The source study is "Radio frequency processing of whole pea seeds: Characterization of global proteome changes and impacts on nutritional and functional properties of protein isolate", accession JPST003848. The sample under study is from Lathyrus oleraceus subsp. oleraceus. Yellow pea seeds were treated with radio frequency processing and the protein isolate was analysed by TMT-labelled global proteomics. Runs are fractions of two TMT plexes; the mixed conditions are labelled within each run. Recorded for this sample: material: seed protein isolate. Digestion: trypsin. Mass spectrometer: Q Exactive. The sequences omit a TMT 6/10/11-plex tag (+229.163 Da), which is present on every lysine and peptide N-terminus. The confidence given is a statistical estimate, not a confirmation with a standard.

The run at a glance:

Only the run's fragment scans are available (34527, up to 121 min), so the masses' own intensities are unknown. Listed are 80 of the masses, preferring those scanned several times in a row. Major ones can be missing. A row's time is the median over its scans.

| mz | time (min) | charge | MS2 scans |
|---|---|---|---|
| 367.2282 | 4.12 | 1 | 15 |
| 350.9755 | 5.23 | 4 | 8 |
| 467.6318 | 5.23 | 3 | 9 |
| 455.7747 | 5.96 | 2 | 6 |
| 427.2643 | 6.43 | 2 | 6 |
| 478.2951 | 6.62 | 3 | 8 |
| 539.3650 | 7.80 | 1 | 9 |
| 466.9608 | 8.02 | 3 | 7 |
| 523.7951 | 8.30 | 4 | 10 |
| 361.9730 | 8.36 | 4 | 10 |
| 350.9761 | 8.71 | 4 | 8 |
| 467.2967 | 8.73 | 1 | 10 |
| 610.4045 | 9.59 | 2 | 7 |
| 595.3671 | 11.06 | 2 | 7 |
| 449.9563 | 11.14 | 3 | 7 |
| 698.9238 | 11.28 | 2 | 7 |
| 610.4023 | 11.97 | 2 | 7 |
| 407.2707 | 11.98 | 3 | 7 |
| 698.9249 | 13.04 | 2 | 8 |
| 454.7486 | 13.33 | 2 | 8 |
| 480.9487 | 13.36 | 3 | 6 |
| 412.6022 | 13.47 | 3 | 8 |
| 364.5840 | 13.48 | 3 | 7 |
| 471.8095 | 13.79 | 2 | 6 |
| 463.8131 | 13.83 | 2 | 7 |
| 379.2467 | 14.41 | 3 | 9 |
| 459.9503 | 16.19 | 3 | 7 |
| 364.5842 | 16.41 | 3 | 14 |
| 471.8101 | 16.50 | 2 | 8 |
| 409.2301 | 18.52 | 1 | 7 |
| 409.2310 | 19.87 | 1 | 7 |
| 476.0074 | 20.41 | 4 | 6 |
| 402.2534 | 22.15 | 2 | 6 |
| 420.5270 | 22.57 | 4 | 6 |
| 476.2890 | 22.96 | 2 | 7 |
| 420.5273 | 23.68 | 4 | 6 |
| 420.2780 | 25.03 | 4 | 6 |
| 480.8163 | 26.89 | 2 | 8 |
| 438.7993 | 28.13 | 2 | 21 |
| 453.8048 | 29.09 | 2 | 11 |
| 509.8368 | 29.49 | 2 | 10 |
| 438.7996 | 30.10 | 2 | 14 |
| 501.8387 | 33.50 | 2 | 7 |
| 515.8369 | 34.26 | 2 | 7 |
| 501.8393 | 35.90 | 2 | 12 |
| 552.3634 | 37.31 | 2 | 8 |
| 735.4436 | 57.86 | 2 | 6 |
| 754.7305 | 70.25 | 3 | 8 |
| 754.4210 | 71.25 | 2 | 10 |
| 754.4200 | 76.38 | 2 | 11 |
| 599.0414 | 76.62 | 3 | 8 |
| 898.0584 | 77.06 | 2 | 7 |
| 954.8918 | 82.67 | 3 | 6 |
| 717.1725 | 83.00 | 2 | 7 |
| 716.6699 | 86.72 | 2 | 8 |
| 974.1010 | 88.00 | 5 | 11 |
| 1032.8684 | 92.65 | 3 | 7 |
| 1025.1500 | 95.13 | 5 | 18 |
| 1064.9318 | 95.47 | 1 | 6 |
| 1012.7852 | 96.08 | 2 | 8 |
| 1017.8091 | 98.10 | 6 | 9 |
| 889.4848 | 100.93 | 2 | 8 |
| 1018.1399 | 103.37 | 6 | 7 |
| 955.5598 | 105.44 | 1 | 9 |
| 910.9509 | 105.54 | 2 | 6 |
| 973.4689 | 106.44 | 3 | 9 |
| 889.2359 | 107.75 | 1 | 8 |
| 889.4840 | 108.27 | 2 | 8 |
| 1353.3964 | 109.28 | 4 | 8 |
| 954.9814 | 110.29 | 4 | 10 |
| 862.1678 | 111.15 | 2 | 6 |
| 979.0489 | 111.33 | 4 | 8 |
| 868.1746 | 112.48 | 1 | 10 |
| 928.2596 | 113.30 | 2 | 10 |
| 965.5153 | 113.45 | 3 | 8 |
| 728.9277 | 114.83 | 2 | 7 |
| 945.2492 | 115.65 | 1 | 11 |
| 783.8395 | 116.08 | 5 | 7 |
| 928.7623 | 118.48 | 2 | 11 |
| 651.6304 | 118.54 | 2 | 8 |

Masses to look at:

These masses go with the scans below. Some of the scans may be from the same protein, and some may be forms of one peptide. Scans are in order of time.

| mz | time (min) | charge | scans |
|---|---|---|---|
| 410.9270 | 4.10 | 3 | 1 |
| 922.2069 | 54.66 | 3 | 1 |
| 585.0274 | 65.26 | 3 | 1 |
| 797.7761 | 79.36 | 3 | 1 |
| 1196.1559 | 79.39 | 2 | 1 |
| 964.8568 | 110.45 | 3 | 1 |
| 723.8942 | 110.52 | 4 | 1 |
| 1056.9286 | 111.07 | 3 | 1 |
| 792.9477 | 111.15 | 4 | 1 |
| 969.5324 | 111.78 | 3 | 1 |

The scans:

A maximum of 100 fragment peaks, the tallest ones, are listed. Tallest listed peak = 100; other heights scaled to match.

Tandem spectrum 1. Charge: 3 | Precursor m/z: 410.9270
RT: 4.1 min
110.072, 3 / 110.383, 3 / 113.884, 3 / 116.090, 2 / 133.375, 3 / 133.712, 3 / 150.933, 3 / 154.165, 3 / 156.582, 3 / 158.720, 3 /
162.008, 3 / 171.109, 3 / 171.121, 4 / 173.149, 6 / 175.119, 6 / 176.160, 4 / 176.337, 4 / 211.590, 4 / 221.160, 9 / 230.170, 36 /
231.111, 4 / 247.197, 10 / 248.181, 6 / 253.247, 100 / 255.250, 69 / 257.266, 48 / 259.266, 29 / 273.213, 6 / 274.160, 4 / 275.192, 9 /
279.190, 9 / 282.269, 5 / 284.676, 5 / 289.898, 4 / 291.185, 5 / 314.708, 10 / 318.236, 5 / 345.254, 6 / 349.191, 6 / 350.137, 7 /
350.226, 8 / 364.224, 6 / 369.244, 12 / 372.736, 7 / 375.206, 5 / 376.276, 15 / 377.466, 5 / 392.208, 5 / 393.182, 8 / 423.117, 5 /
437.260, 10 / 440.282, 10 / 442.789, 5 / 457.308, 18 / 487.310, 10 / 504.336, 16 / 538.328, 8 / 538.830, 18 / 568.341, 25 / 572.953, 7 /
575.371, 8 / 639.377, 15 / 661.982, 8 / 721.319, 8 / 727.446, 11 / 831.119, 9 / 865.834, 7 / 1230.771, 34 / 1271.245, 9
Interpretation: RAQAAQK
Match confidence: likely, 70%
Source protein: Chaperone protein ClpB1 (KIW84_041583, A0A9D4XD03), if the peptide is right
Fragment ions: 376.276 [y1+] | 504.336 [y2+] | 575.371 [y3+] | 457.308 [b2+] | 727.446 [b5+] | 364.224 [b5++] | 487.310 [y2-NH3+] | 440.282 [b2-NH3+] | 568.341 [b3-NH3+] | 284.676 [b3-NH3++] | 639.377 [b4-NH3+] | 1230.771 [prec+] | 230.170 [cleaved tag]

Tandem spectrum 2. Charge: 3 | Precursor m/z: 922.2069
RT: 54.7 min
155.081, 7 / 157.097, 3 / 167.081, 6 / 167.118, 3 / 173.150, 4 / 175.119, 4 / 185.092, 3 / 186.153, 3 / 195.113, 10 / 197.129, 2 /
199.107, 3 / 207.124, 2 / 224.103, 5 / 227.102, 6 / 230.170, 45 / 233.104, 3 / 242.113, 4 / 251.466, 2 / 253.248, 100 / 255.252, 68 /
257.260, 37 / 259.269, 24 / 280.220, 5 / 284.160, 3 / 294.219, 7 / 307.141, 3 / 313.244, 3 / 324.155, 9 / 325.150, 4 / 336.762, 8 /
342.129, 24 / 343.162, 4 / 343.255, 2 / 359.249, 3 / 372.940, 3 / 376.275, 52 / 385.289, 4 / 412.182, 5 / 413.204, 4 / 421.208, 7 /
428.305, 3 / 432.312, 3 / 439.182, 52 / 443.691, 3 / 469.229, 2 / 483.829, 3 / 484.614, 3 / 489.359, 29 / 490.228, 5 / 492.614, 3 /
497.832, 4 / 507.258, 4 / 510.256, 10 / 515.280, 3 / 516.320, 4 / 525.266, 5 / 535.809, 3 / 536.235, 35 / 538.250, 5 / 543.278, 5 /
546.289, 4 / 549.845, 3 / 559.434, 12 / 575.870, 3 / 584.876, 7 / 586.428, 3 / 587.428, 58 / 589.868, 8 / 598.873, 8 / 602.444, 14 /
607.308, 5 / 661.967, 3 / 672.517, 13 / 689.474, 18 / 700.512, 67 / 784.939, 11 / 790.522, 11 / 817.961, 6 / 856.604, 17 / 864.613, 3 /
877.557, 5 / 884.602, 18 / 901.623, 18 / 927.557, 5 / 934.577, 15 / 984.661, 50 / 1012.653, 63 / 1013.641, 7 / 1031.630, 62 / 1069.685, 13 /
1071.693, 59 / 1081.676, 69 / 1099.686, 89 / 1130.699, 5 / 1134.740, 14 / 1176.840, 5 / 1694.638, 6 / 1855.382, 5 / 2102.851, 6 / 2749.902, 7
Interpretation: KLPSQSPPPEDVPGSTSLIK
Match confidence: near certain, 99%
Source protein: Chaperone protein ClpB1 (KIW84_041583, A0A9D4XD03)
Fragment ions: 376.275 [y1+] | 489.359 [y2+] | 602.444 [y3+] | 689.474 [y4+] | 790.522 [y5+] | 877.557 [y6+] | 934.577 [y7+] | 1031.630 [y8+] | 516.320 [y8++] | 1130.699 [y9+] | 784.939 [y13++] | 587.428 [b1+] | 294.219 [b1++] | 700.512 [b2+] | 884.602 [b4+] | 1012.653 [b5+] | 1099.686 [b6+] | 598.873 [b7++] | 817.961 [b11++] | 359.249 [y1-NH3+] | 1081.676 [b6-H2O+] | 589.868 [b7-H2O++] | 559.434 [a1+] | 672.517 [a2+] | 856.604 [a4+] | 984.661 [a5+] | 1071.693 [a6+] | 155.081 [internal PG] | 157.097 [internal PS-CO] | 167.081 [internal PS-H2O] | 167.118 [internal PP-CO] | 185.092 [internal PS] | 195.113 [internal PP] | 197.129 [internal VP] | 199.107 [internal PE-CO] | 224.103 [internal PGS-H2O] | 227.102 [internal PE] | 242.113 [internal PGS] | 324.155 [internal PPE] | 342.129 [internal PED] | 343.162 [internal PGST] | 421.208 [internal PPPE] | 439.182 [internal PPED] | 536.235 [internal PPPED] | 538.250 [internal PPEDV] | 543.278 [internal PGSTSL] | 230.170 [cleaved tag]

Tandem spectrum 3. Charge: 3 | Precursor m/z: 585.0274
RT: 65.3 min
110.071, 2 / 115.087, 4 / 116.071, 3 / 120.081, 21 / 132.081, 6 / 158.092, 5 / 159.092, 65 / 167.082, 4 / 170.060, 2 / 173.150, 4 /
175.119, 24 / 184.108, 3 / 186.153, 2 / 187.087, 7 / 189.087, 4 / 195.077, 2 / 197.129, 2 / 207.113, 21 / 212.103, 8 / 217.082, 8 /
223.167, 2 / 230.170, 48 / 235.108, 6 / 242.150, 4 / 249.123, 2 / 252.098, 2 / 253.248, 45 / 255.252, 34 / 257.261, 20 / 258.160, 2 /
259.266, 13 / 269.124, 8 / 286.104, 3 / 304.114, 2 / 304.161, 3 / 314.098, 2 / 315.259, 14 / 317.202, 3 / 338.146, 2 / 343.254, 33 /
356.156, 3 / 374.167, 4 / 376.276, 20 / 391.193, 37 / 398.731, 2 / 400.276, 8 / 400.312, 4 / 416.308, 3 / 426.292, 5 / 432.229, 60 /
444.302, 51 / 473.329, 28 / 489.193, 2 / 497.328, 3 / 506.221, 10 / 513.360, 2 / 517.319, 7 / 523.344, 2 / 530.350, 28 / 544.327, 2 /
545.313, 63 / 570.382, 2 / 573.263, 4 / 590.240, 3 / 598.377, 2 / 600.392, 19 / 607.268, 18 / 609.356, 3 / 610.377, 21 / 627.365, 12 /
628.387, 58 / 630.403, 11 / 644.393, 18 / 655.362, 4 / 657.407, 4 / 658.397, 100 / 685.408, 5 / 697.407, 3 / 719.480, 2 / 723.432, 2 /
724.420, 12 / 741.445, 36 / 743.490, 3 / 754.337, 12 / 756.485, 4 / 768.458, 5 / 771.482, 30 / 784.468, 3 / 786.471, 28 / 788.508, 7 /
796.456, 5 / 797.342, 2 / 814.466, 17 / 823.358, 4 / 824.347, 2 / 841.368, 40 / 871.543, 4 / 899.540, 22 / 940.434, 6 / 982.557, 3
Interpretation: SDILIQIPNGPK
Match confidence: near certain, 99%
Source protein: Chaperone protein ClpB1 (KIW84_041583, A0A9D4XD03)
Fragment ions: 376.276 [y1+] | 473.329 [y2+] | 530.350 [y3+] | 644.393 [y4+] | 741.445 [y5+] | 317.202 [b1+] | 432.229 [b2+] | 545.313 [b3+] | 658.397 [b4+] | 771.482 [b5+] | 899.540 [b6+] | 627.365 [y4-NH3+] | 724.420 [y5-NH3+] | 517.319 [a3+] | 630.403 [a4+] | 743.490 [a5+] | 871.543 [a6+] | 269.124 [internal PNG] | 230.170 [cleaved tag]
Probable second peptide in the scan: ITPSWVSFTDSER/3 at m/z 585.31, with 175.119 [y1+] | 304.161 [y2+] | 391.193 [y3+] | 444.302 [b2+] | 506.221 [y4+] | 607.268 [y5+] | 628.387 [b4+] | 754.337 [y6+] | 814.466 [b5+] | 841.368 [y7+] | 940.434 [y8+]

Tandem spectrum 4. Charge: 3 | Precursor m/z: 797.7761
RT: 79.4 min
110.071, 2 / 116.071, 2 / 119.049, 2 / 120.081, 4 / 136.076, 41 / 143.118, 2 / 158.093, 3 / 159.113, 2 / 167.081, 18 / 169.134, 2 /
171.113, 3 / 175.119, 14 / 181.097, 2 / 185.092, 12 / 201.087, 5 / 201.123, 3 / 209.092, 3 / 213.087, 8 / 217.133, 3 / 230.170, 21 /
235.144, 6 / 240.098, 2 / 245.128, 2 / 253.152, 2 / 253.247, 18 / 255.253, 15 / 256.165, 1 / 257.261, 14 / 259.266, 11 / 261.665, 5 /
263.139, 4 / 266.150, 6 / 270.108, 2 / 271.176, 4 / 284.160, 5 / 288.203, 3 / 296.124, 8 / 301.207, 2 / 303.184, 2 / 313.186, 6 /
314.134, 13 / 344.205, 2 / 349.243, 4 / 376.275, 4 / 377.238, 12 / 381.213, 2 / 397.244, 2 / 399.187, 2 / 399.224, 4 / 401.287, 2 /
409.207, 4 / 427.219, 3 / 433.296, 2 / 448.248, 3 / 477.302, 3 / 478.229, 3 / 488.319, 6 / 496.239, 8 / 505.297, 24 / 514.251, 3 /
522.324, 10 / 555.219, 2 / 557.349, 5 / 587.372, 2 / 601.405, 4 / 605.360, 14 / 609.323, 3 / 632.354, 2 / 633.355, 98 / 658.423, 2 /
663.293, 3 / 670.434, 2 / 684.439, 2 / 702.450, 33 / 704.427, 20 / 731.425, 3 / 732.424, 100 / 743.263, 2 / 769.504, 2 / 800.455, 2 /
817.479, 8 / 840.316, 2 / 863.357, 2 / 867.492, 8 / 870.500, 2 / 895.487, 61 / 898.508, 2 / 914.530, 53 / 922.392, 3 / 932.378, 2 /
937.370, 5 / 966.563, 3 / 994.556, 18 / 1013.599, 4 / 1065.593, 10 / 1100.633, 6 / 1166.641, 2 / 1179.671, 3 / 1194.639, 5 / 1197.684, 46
Interpretation: FQQVYVAEPSVPDTISILR
Match confidence: near certain, 99%
Source protein: Chaperone protein ClpB1 (KIW84_041583, A0A9D4XD03)
Fragment ions: 175.119 [y1+] | 288.203 [y2+] | 401.287 [y3+] | 488.319 [y4+] | 601.405 [y5+] | 301.207 [y5++] | 702.450 [y6+] | 817.479 [y7+] | 914.530 [y8+] | 1013.599 [y9+] | 1100.633 [y10+] | 1197.684 [y11+] | 377.238 [b1+] | 505.297 [b2+] | 633.355 [b3+] | 732.424 [b4+] | 895.487 [b5+] | 994.556 [b6+] | 1065.593 [b7+] | 1194.639 [b8+] | 158.093 [y1-NH3+] | 271.176 [y2-NH3+] | 684.439 [y6-H2O+] | 800.455 [y7-NH3+] | 1179.671 [y11-H2O+] | 349.243 [a1+] | 477.302 [a2+] | 605.360 [a3+] | 704.427 [a4+] | 867.492 [a5+] | 966.563 [a6+] | 1166.641 [a8+] | 143.118 [internal VA-CO] | 167.081 [internal PS-H2O] | 171.113 [internal VA] | 185.092 [internal PS] | 201.087 [internal AE] | 201.123 [internal IS] | 213.087 [internal PD] | 235.144 [internal VY-CO] | 263.139 [internal VY] | 266.150 [internal PSV-H2O] | 284.160 [internal PSV] | 296.124 [internal EPS-H2O] | 314.134 [internal EPS] | 381.213 [internal PSVP] | 399.187 [internal SVPD] | 427.219 [internal PDTI] | 496.239 [internal PSVPD] | 514.251 [internal PDTIS] | 120.081 [immonium F] | 136.076 [immonium Y] | 230.170 [cleaved tag]

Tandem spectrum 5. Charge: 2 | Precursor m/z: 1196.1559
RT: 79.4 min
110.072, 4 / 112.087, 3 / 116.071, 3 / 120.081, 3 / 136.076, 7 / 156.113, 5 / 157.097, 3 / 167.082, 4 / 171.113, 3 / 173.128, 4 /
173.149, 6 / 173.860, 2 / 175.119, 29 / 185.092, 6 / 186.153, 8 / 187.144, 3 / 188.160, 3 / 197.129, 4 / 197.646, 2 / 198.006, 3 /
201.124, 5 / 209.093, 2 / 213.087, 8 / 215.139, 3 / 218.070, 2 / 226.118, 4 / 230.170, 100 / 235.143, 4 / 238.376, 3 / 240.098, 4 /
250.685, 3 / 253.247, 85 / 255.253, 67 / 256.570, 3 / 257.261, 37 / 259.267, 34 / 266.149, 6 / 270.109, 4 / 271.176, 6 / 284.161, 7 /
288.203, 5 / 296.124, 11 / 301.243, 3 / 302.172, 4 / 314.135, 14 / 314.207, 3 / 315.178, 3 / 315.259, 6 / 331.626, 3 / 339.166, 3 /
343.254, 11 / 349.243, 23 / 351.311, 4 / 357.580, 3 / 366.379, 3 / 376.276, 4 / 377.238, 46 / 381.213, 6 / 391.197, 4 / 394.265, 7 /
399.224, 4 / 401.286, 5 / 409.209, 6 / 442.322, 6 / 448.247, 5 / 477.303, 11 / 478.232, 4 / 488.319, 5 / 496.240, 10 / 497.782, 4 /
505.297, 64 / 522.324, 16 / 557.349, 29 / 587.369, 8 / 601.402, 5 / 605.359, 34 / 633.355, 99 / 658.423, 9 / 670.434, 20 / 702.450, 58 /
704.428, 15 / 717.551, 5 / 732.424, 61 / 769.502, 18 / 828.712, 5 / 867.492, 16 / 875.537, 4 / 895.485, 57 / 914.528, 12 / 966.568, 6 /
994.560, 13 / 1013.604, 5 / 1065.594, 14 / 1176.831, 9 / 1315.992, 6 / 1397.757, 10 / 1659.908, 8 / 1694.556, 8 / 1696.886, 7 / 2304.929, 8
Same neutral mass as scan 4, at another charge and at about the same time. The peaks in common include scan 4's y1+, y2+, y3+, y4+, y5+, y6+, y8+ and y9+.
Interpretation: FQQVYVAEPSVPDTISILR
Match confidence: near certain, 99%
Source protein: Chaperone protein ClpB1 (KIW84_041583, A0A9D4XD03)
Fragment ions: 175.119 [y1+] | 288.203 [y2+] | 401.286 [y3+] | 488.319 [y4+] | 601.402 [y5+] | 702.450 [y6+] | 914.528 [y8+] | 1013.604 [y9+] | 1397.757 [y13+] | 1659.908 [y15+] | 377.238 [b1+] | 505.297 [b2+] | 633.355 [b3+] | 732.424 [b4+] | 895.485 [b5+] | 994.560 [b6+] | 1065.594 [b7+] | 271.176 [y2-NH3+] | 349.243 [a1+] | 477.303 [a2+] | 605.359 [a3+] | 704.428 [a4+] | 867.492 [a5+] | 157.097 [internal PS-CO] | 167.082 [internal PS-H2O] | 171.113 [internal VA] | 173.128 [internal IS-CO] | 185.092 [internal PS] | 187.144 [internal TI-CO] | 197.129 [internal VP] | 201.124 [internal IS] | 213.087 [internal PD] | 215.139 [internal TI] | 266.149 [internal PSV-H2O] | 284.161 [internal PSV] | 296.124 [internal EPS-H2O] | 302.172 [internal TIS] | 314.135 [internal EPS] | 314.207 [internal ISI] | 381.213 [internal PSVP] | 391.197 [internal QVY] | 496.240 [internal PSVPD] | 112.087 [immonium R-NH3] | 120.081 [immonium F] | 136.076 [immonium Y] | 230.170 [cleaved tag]

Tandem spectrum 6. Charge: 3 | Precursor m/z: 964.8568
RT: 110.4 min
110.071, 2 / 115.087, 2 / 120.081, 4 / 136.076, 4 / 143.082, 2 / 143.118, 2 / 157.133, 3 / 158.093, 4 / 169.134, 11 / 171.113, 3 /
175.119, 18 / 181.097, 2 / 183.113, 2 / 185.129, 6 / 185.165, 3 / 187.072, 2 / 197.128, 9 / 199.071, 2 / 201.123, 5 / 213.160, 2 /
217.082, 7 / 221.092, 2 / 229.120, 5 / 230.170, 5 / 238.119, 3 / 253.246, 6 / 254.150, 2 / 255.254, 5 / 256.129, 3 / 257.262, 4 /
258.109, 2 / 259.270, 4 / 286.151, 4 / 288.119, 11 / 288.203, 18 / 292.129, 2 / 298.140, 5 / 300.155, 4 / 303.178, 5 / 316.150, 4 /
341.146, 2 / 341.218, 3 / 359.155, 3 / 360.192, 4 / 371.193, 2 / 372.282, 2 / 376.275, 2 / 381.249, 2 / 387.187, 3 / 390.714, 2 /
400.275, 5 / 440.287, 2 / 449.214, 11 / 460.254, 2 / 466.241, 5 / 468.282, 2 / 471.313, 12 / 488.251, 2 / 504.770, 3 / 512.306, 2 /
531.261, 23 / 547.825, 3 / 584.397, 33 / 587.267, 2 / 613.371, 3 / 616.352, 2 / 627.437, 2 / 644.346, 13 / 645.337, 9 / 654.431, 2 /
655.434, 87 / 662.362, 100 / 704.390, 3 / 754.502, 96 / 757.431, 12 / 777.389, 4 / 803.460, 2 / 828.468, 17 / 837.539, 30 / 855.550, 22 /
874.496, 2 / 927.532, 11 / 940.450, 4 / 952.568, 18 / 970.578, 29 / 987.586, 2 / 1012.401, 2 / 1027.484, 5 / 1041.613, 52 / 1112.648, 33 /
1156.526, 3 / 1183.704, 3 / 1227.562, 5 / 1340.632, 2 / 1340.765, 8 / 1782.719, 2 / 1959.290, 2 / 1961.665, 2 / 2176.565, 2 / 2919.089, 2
Interpretation: GIALAVTDAALDLVLAESYDPVYGAR
Match confidence: near certain, 99%
Source protein: a variant or close relative of Chaperone protein ClpB1 (KIW84_041583, A0A9D4XD03)
Fragment ions: 175.119 [y1+] | 303.178 [y3+] | 466.241 [y4+] | 662.362 [y6+] | 777.389 [y7+] | 940.450 [y8+] | 1027.484 [y9+] | 1156.526 [y10+] | 1227.562 [y11+] | 400.275 [b2+] | 471.313 [b3+] | 584.397 [b4+] | 655.434 [b5+] | 754.502 [b6+] | 855.550 [b7+] | 970.578 [b8+] | 1041.613 [b9+] | 1112.648 [b10+] | 1340.765 [b12+] | 158.093 [y1-NH3+] | 286.151 [y3-NH3+] | 449.214 [y4-NH3+] | 645.337 [y6-NH3+] | 837.539 [b7-H2O+] | 952.568 [b8-H2O+] | 372.282 [a2+] | 627.437 [a5+] | 115.087 [internal AA-CO] | 143.082 [internal AA] | 143.118 [internal AV-CO] | 157.133 [internal IA-CO] | 169.134 [internal PV-CO] | 171.113 [internal AV] | 183.113 [internal VT-H2O] | 185.129 [internal IA] | 185.165 [internal LV-CO] | 187.072 [internal DA] | 197.128 [internal PV] | 199.071 [internal TD-H2O] | 201.123 [internal VT] | 213.160 [internal LV] | 217.082 [internal TD] | 221.092 [internal YG] | 229.120 [internal LD] | 258.109 [internal DAA] | 288.119 [internal TDA] | 292.129 [internal YGA] | 298.140 [internal VTD-H2O] | 300.155 [internal ALD] | 316.150 [internal VTD] | 359.155 [internal TDAA] | 360.192 [internal PVY] | 371.193 [internal DAAL] | 387.187 [internal AVTD] | 488.251 [internal PVYGA] | 136.076 [immonium Y] | 230.170 [cleaved tag]

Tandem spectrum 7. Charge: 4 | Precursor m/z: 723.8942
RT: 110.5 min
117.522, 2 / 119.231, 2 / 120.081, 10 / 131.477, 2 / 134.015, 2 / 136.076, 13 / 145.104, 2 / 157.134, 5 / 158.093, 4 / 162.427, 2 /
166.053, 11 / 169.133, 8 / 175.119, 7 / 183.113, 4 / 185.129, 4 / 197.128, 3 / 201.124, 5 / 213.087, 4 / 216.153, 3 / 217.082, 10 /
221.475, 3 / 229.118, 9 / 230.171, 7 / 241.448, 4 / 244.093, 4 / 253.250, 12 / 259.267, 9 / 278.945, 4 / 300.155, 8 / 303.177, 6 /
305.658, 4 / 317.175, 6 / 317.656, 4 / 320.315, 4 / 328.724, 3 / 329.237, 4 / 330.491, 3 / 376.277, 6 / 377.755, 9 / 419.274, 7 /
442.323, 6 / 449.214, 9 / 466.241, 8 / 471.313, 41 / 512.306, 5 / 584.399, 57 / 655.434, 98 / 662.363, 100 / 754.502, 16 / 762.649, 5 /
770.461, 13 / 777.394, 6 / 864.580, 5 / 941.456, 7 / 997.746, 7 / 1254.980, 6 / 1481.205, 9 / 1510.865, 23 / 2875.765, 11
Same neutral mass as scan 6, at another charge and at about the same time. Recurring here: scan 6's b4+, b5+, b6+, y1+, y3+, y4+, y6+ and y7+.
Interpretation: GIALAVTDAALDLVLAESYDPVYGAR
Match confidence: very likely, 90%
Source protein: a variant or close relative of Chaperone protein ClpB1 (KIW84_041583, A0A9D4XD03)
Fragment ions: 175.119 [y1+] | 303.177 [y3+] | 466.241 [y4+] | 662.363 [y6+] | 777.394 [y7+] | 471.313 [b3+] | 584.399 [b4+] | 655.434 [b5+] | 754.502 [b6+] | 158.093 [y1-NH3+] | 449.214 [y4-NH3+] | 157.134 [internal IA-CO] | 169.133 [internal PV-CO] | 183.113 [internal VT-H2O] | 185.129 [internal IA] | 197.128 [internal PV] | 201.124 [internal VT] | 213.087 [internal DP] | 217.082 [internal TD] | 229.118 [internal LD] | 300.155 [internal ALD] | 136.076 [immonium Y] | 230.171 [cleaved tag]

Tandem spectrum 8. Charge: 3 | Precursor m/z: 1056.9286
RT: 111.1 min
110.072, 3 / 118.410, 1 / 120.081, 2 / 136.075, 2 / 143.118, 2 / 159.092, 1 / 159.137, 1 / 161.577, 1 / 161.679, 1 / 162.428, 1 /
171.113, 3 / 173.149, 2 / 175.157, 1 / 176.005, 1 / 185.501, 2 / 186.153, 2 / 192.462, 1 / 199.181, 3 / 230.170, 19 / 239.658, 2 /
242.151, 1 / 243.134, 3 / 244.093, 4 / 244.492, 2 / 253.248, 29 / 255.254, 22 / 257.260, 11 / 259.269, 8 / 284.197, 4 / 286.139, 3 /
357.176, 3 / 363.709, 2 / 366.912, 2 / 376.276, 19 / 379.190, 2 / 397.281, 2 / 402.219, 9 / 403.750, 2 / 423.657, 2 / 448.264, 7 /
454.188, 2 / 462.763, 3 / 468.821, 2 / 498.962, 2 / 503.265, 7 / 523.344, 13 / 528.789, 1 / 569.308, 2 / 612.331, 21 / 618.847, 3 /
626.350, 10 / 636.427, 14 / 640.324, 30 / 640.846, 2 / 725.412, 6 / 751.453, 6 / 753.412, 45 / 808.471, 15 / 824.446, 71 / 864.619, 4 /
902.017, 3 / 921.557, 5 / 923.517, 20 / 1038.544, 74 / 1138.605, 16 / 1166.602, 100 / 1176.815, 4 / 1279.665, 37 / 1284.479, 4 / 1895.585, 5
Interpretation: GDTHLAVDQLILGILEDSQIGDLFK
Match confidence: near certain, 99%
Source protein: Chaperone protein ClpB1 (KIW84_041583, A0A9D4XD03)
Fragment ions: 376.276 [y1+] | 523.344 [y2+] | 636.427 [y3+] | 751.453 [y4+] | 808.471 [y5+] | 921.557 [y6+] | 626.350 [y9++] | 402.219 [b2+] | 503.265 [b3+] | 640.324 [b4+] | 753.412 [b5+] | 824.446 [b6+] | 923.517 [b7+] | 1038.544 [b8+] | 1166.602 [b9+] | 612.331 [a4+] | 725.412 [a5+] | 1138.605 [a9+] | 143.118 [internal AV-CO] | 171.113 [internal AV] | 242.151 [internal QL] | 243.134 [internal LE] | 244.093 [internal DQ] | 284.197 [internal LAV] | 286.139 [internal AVD] | 357.176 [internal DQL] | 397.281 [internal LILG] | 110.072 [immonium H] | 120.081 [immonium F] | 230.170 [cleaved tag]

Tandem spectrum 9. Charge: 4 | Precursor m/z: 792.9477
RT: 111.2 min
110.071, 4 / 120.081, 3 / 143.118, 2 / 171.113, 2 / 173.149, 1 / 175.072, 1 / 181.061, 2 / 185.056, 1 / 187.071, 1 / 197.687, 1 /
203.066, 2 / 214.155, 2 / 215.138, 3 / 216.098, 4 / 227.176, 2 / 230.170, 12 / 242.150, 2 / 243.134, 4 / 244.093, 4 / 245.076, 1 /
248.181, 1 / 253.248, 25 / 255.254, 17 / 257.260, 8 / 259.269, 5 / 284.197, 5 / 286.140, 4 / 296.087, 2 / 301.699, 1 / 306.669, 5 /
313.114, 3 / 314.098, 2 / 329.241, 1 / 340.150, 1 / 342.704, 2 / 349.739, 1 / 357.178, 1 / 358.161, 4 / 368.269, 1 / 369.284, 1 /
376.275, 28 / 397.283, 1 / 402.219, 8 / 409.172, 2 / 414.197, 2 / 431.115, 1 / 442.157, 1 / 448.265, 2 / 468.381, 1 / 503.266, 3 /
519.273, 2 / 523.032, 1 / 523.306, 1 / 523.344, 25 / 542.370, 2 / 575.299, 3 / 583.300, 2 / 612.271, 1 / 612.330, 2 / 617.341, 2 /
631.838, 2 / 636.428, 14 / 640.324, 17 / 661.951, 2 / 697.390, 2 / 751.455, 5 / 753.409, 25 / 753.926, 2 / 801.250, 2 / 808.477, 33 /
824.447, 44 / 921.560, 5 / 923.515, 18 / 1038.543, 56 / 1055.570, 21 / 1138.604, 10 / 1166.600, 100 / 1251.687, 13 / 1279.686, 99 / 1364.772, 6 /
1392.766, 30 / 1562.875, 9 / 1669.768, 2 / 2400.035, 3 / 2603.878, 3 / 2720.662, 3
The same neutral mass as scan 8, at another charge and at about the same time. Recurring here: that scan's b8+, b9+, y1+, y2+, y3+, y4+, y5+ and y6+.
Interpretation: GDTHLAVDQLILGILEDSQIGDLFK
Match confidence: near certain, 99%
Source protein: Chaperone protein ClpB1 (KIW84_041583, A0A9D4XD03)
Fragment ions: 376.275 [y1+] | 523.344 [y2+] | 636.428 [y3+] | 751.455 [y4+] | 808.477 [y5+] | 921.560 [y6+] | 1251.687 [y9+] | 402.219 [b2+] | 503.266 [b3+] | 640.324 [b4+] | 753.409 [b5+] | 824.447 [b6+] | 923.515 [b7+] | 1038.543 [b8+] | 1166.600 [b9+] | 1279.686 [b10+] | 1392.766 [b11+] | 1562.875 [b13+] | 617.341 [y9-H2O++] | 631.838 [b10-NH3++] | 612.330 [a4+] | 1138.604 [a9+] | 1364.772 [a11+] | 143.118 [internal AV-CO] | 171.113 [internal AV] | 175.072 [internal DS-CO] | 185.056 [internal DS-H2O] | 203.066 [internal DS] | 214.155 [internal QL-CO] | 215.138 [internal LE-CO] | 216.098 [internal SQ] | 227.176 [internal LI] | 242.150 [internal QL] | 243.134 [internal LE] | 244.093 [internal DQ] | 245.076 [internal ED] | 284.197 [internal LAV] | 286.140 [internal AVD] | 340.150 [internal LED-H2O] | 357.178 [internal DQL] | 358.161 [internal LED] | 397.283 [internal LILG] | 414.197 [internal AVDQ] | 110.071 [immonium H] | 120.081 [immonium F] | 230.170 [cleaved tag]

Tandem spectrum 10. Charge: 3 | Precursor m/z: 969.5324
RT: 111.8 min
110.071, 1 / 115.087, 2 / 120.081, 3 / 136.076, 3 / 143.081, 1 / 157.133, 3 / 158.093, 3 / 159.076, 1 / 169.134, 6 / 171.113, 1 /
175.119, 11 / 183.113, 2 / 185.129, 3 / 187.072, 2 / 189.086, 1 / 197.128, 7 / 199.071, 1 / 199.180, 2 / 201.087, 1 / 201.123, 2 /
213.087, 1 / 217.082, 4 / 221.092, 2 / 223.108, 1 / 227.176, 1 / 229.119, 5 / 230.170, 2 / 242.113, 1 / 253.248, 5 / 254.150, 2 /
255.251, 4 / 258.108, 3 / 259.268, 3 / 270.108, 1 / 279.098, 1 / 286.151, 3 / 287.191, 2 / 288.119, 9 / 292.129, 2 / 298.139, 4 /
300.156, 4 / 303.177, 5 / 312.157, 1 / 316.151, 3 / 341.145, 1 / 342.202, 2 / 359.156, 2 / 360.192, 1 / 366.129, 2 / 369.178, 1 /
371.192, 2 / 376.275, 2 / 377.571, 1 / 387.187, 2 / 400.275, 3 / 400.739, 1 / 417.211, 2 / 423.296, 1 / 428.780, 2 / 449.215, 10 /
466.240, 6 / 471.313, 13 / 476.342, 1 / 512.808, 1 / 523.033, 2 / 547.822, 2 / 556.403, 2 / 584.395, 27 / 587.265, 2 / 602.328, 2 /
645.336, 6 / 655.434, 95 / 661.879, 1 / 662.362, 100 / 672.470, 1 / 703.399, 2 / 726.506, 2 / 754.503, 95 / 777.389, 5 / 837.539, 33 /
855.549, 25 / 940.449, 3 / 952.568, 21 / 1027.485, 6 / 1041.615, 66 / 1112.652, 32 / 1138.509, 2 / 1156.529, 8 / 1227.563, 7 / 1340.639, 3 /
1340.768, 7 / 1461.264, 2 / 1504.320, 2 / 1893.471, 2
Interpretation: GIALAVTDAALDLILAESYDPVYGAR
Match confidence: near certain, 99%
Source protein: Chaperone protein ClpB1 (KIW84_041583, A0A9D4XD03)
Fragment ions: 175.119 [y1+] | 303.177 [y3+] | 466.240 [y4+] | 662.362 [y6+] | 777.389 [y7+] | 940.449 [y8+] | 1027.485 [y9+] | 1156.529 [y10+] | 1227.563 [y11+] | 1340.639 [y12+] | 287.191 [b1+] | 400.275 [b2+] | 471.313 [b3+] | 584.395 [b4+] | 655.434 [b5+] | 754.503 [b6+] | 855.549 [b7+] | 1041.615 [b9+] | 1112.652 [b10+] | 1340.768 [b12+] | 158.093 [y1-NH3+] | 286.151 [y3-NH3+] | 449.215 [y4-NH3+] | 645.336 [y6-NH3+] | 1138.509 [y10-H2O+] | 837.539 [b7-H2O+] | 952.568 [b8-H2O+] | 556.403 [a4+] | 726.506 [a6+] | 115.087 [internal AA-CO] | 143.081 [internal AA] | 157.133 [internal IA-CO] | 159.076 [internal DA-CO] | 169.134 [internal PV-CO] | 171.113 [internal AV] | 183.113 [internal VT-H2O] | 185.129 [internal IA] | 187.072 [internal DA] | 189.086 [internal TD-CO] | 197.128 [internal PV] | 199.071 [internal TD-H2O] | 199.180 [internal LI-CO] | 201.087 [internal AE] | 201.123 [internal VT] | 213.087 [internal DP] | 217.082 [internal TD] | 221.092 [internal YG] | 227.176 [internal LI] | 229.119 [internal LD] | 258.108 [internal DAA] | 270.108 [internal TDA-H2O] | 279.098 [internal YD] | 288.119 [internal TDA] | 292.129 [internal YGA] | 298.139 [internal VTD-H2O] | 300.156 [internal ALD] | 312.157 [internal DPV] | 316.151 [internal VTD] | 342.202 [internal LDL] | 359.156 [internal TDAA] | 360.192 [internal PVY] | 366.129 [internal SYD] | 371.192 [internal DAAL] | 387.187 [internal AVTD] | 417.211 [internal PVYG] | 136.076 [immonium Y] | 230.170 [cleaved tag]

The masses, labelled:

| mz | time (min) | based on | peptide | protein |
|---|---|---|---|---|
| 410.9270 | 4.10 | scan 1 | RAQAAQK (uncertain) | Chaperone protein ClpB1 (A0A9D4XD03), if the peptide is right |
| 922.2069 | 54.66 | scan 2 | KLPSQSPPPEDVPGSTSLIK | Chaperone protein ClpB1 (A0A9D4XD03) |
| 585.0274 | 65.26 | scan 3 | SDILIQIPNGPK | Chaperone protein ClpB1 (A0A9D4XD03) |
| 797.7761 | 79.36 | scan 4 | FQQVYVAEPSVPDTISILR | Chaperone protein ClpB1 (A0A9D4XD03) |
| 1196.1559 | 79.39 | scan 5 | FQQVYVAEPSVPDTISILR | Chaperone protein ClpB1 (A0A9D4XD03) |
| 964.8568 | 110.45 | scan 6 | GIALAVTDAALDLVLAESYDPVYGAR | a variant or close relative of Chaperone protein ClpB1 (A0A9D4XD03) |
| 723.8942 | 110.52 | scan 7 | GIALAVTDAALDLVLAESYDPVYGAR | a variant or close relative of Chaperone protein ClpB1 (A0A9D4XD03) |
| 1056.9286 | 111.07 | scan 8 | GDTHLAVDQLILGILEDSQIGDLFK | Chaperone protein ClpB1 (A0A9D4XD03) |
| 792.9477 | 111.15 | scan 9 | GDTHLAVDQLILGILEDSQIGDLFK | Chaperone protein ClpB1 (A0A9D4XD03) |
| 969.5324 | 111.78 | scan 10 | GIALAVTDAALDLILAESYDPVYGAR | Chaperone protein ClpB1 (A0A9D4XD03) |

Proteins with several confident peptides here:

- Scans 2, 3, 4, 5, 6, 7, 8, 9 and 10: 6 peptides of Chaperone protein ClpB1 (KIW84_041583, A0A9D4XD03) or of its close relatives. Scan 1 may belong here too.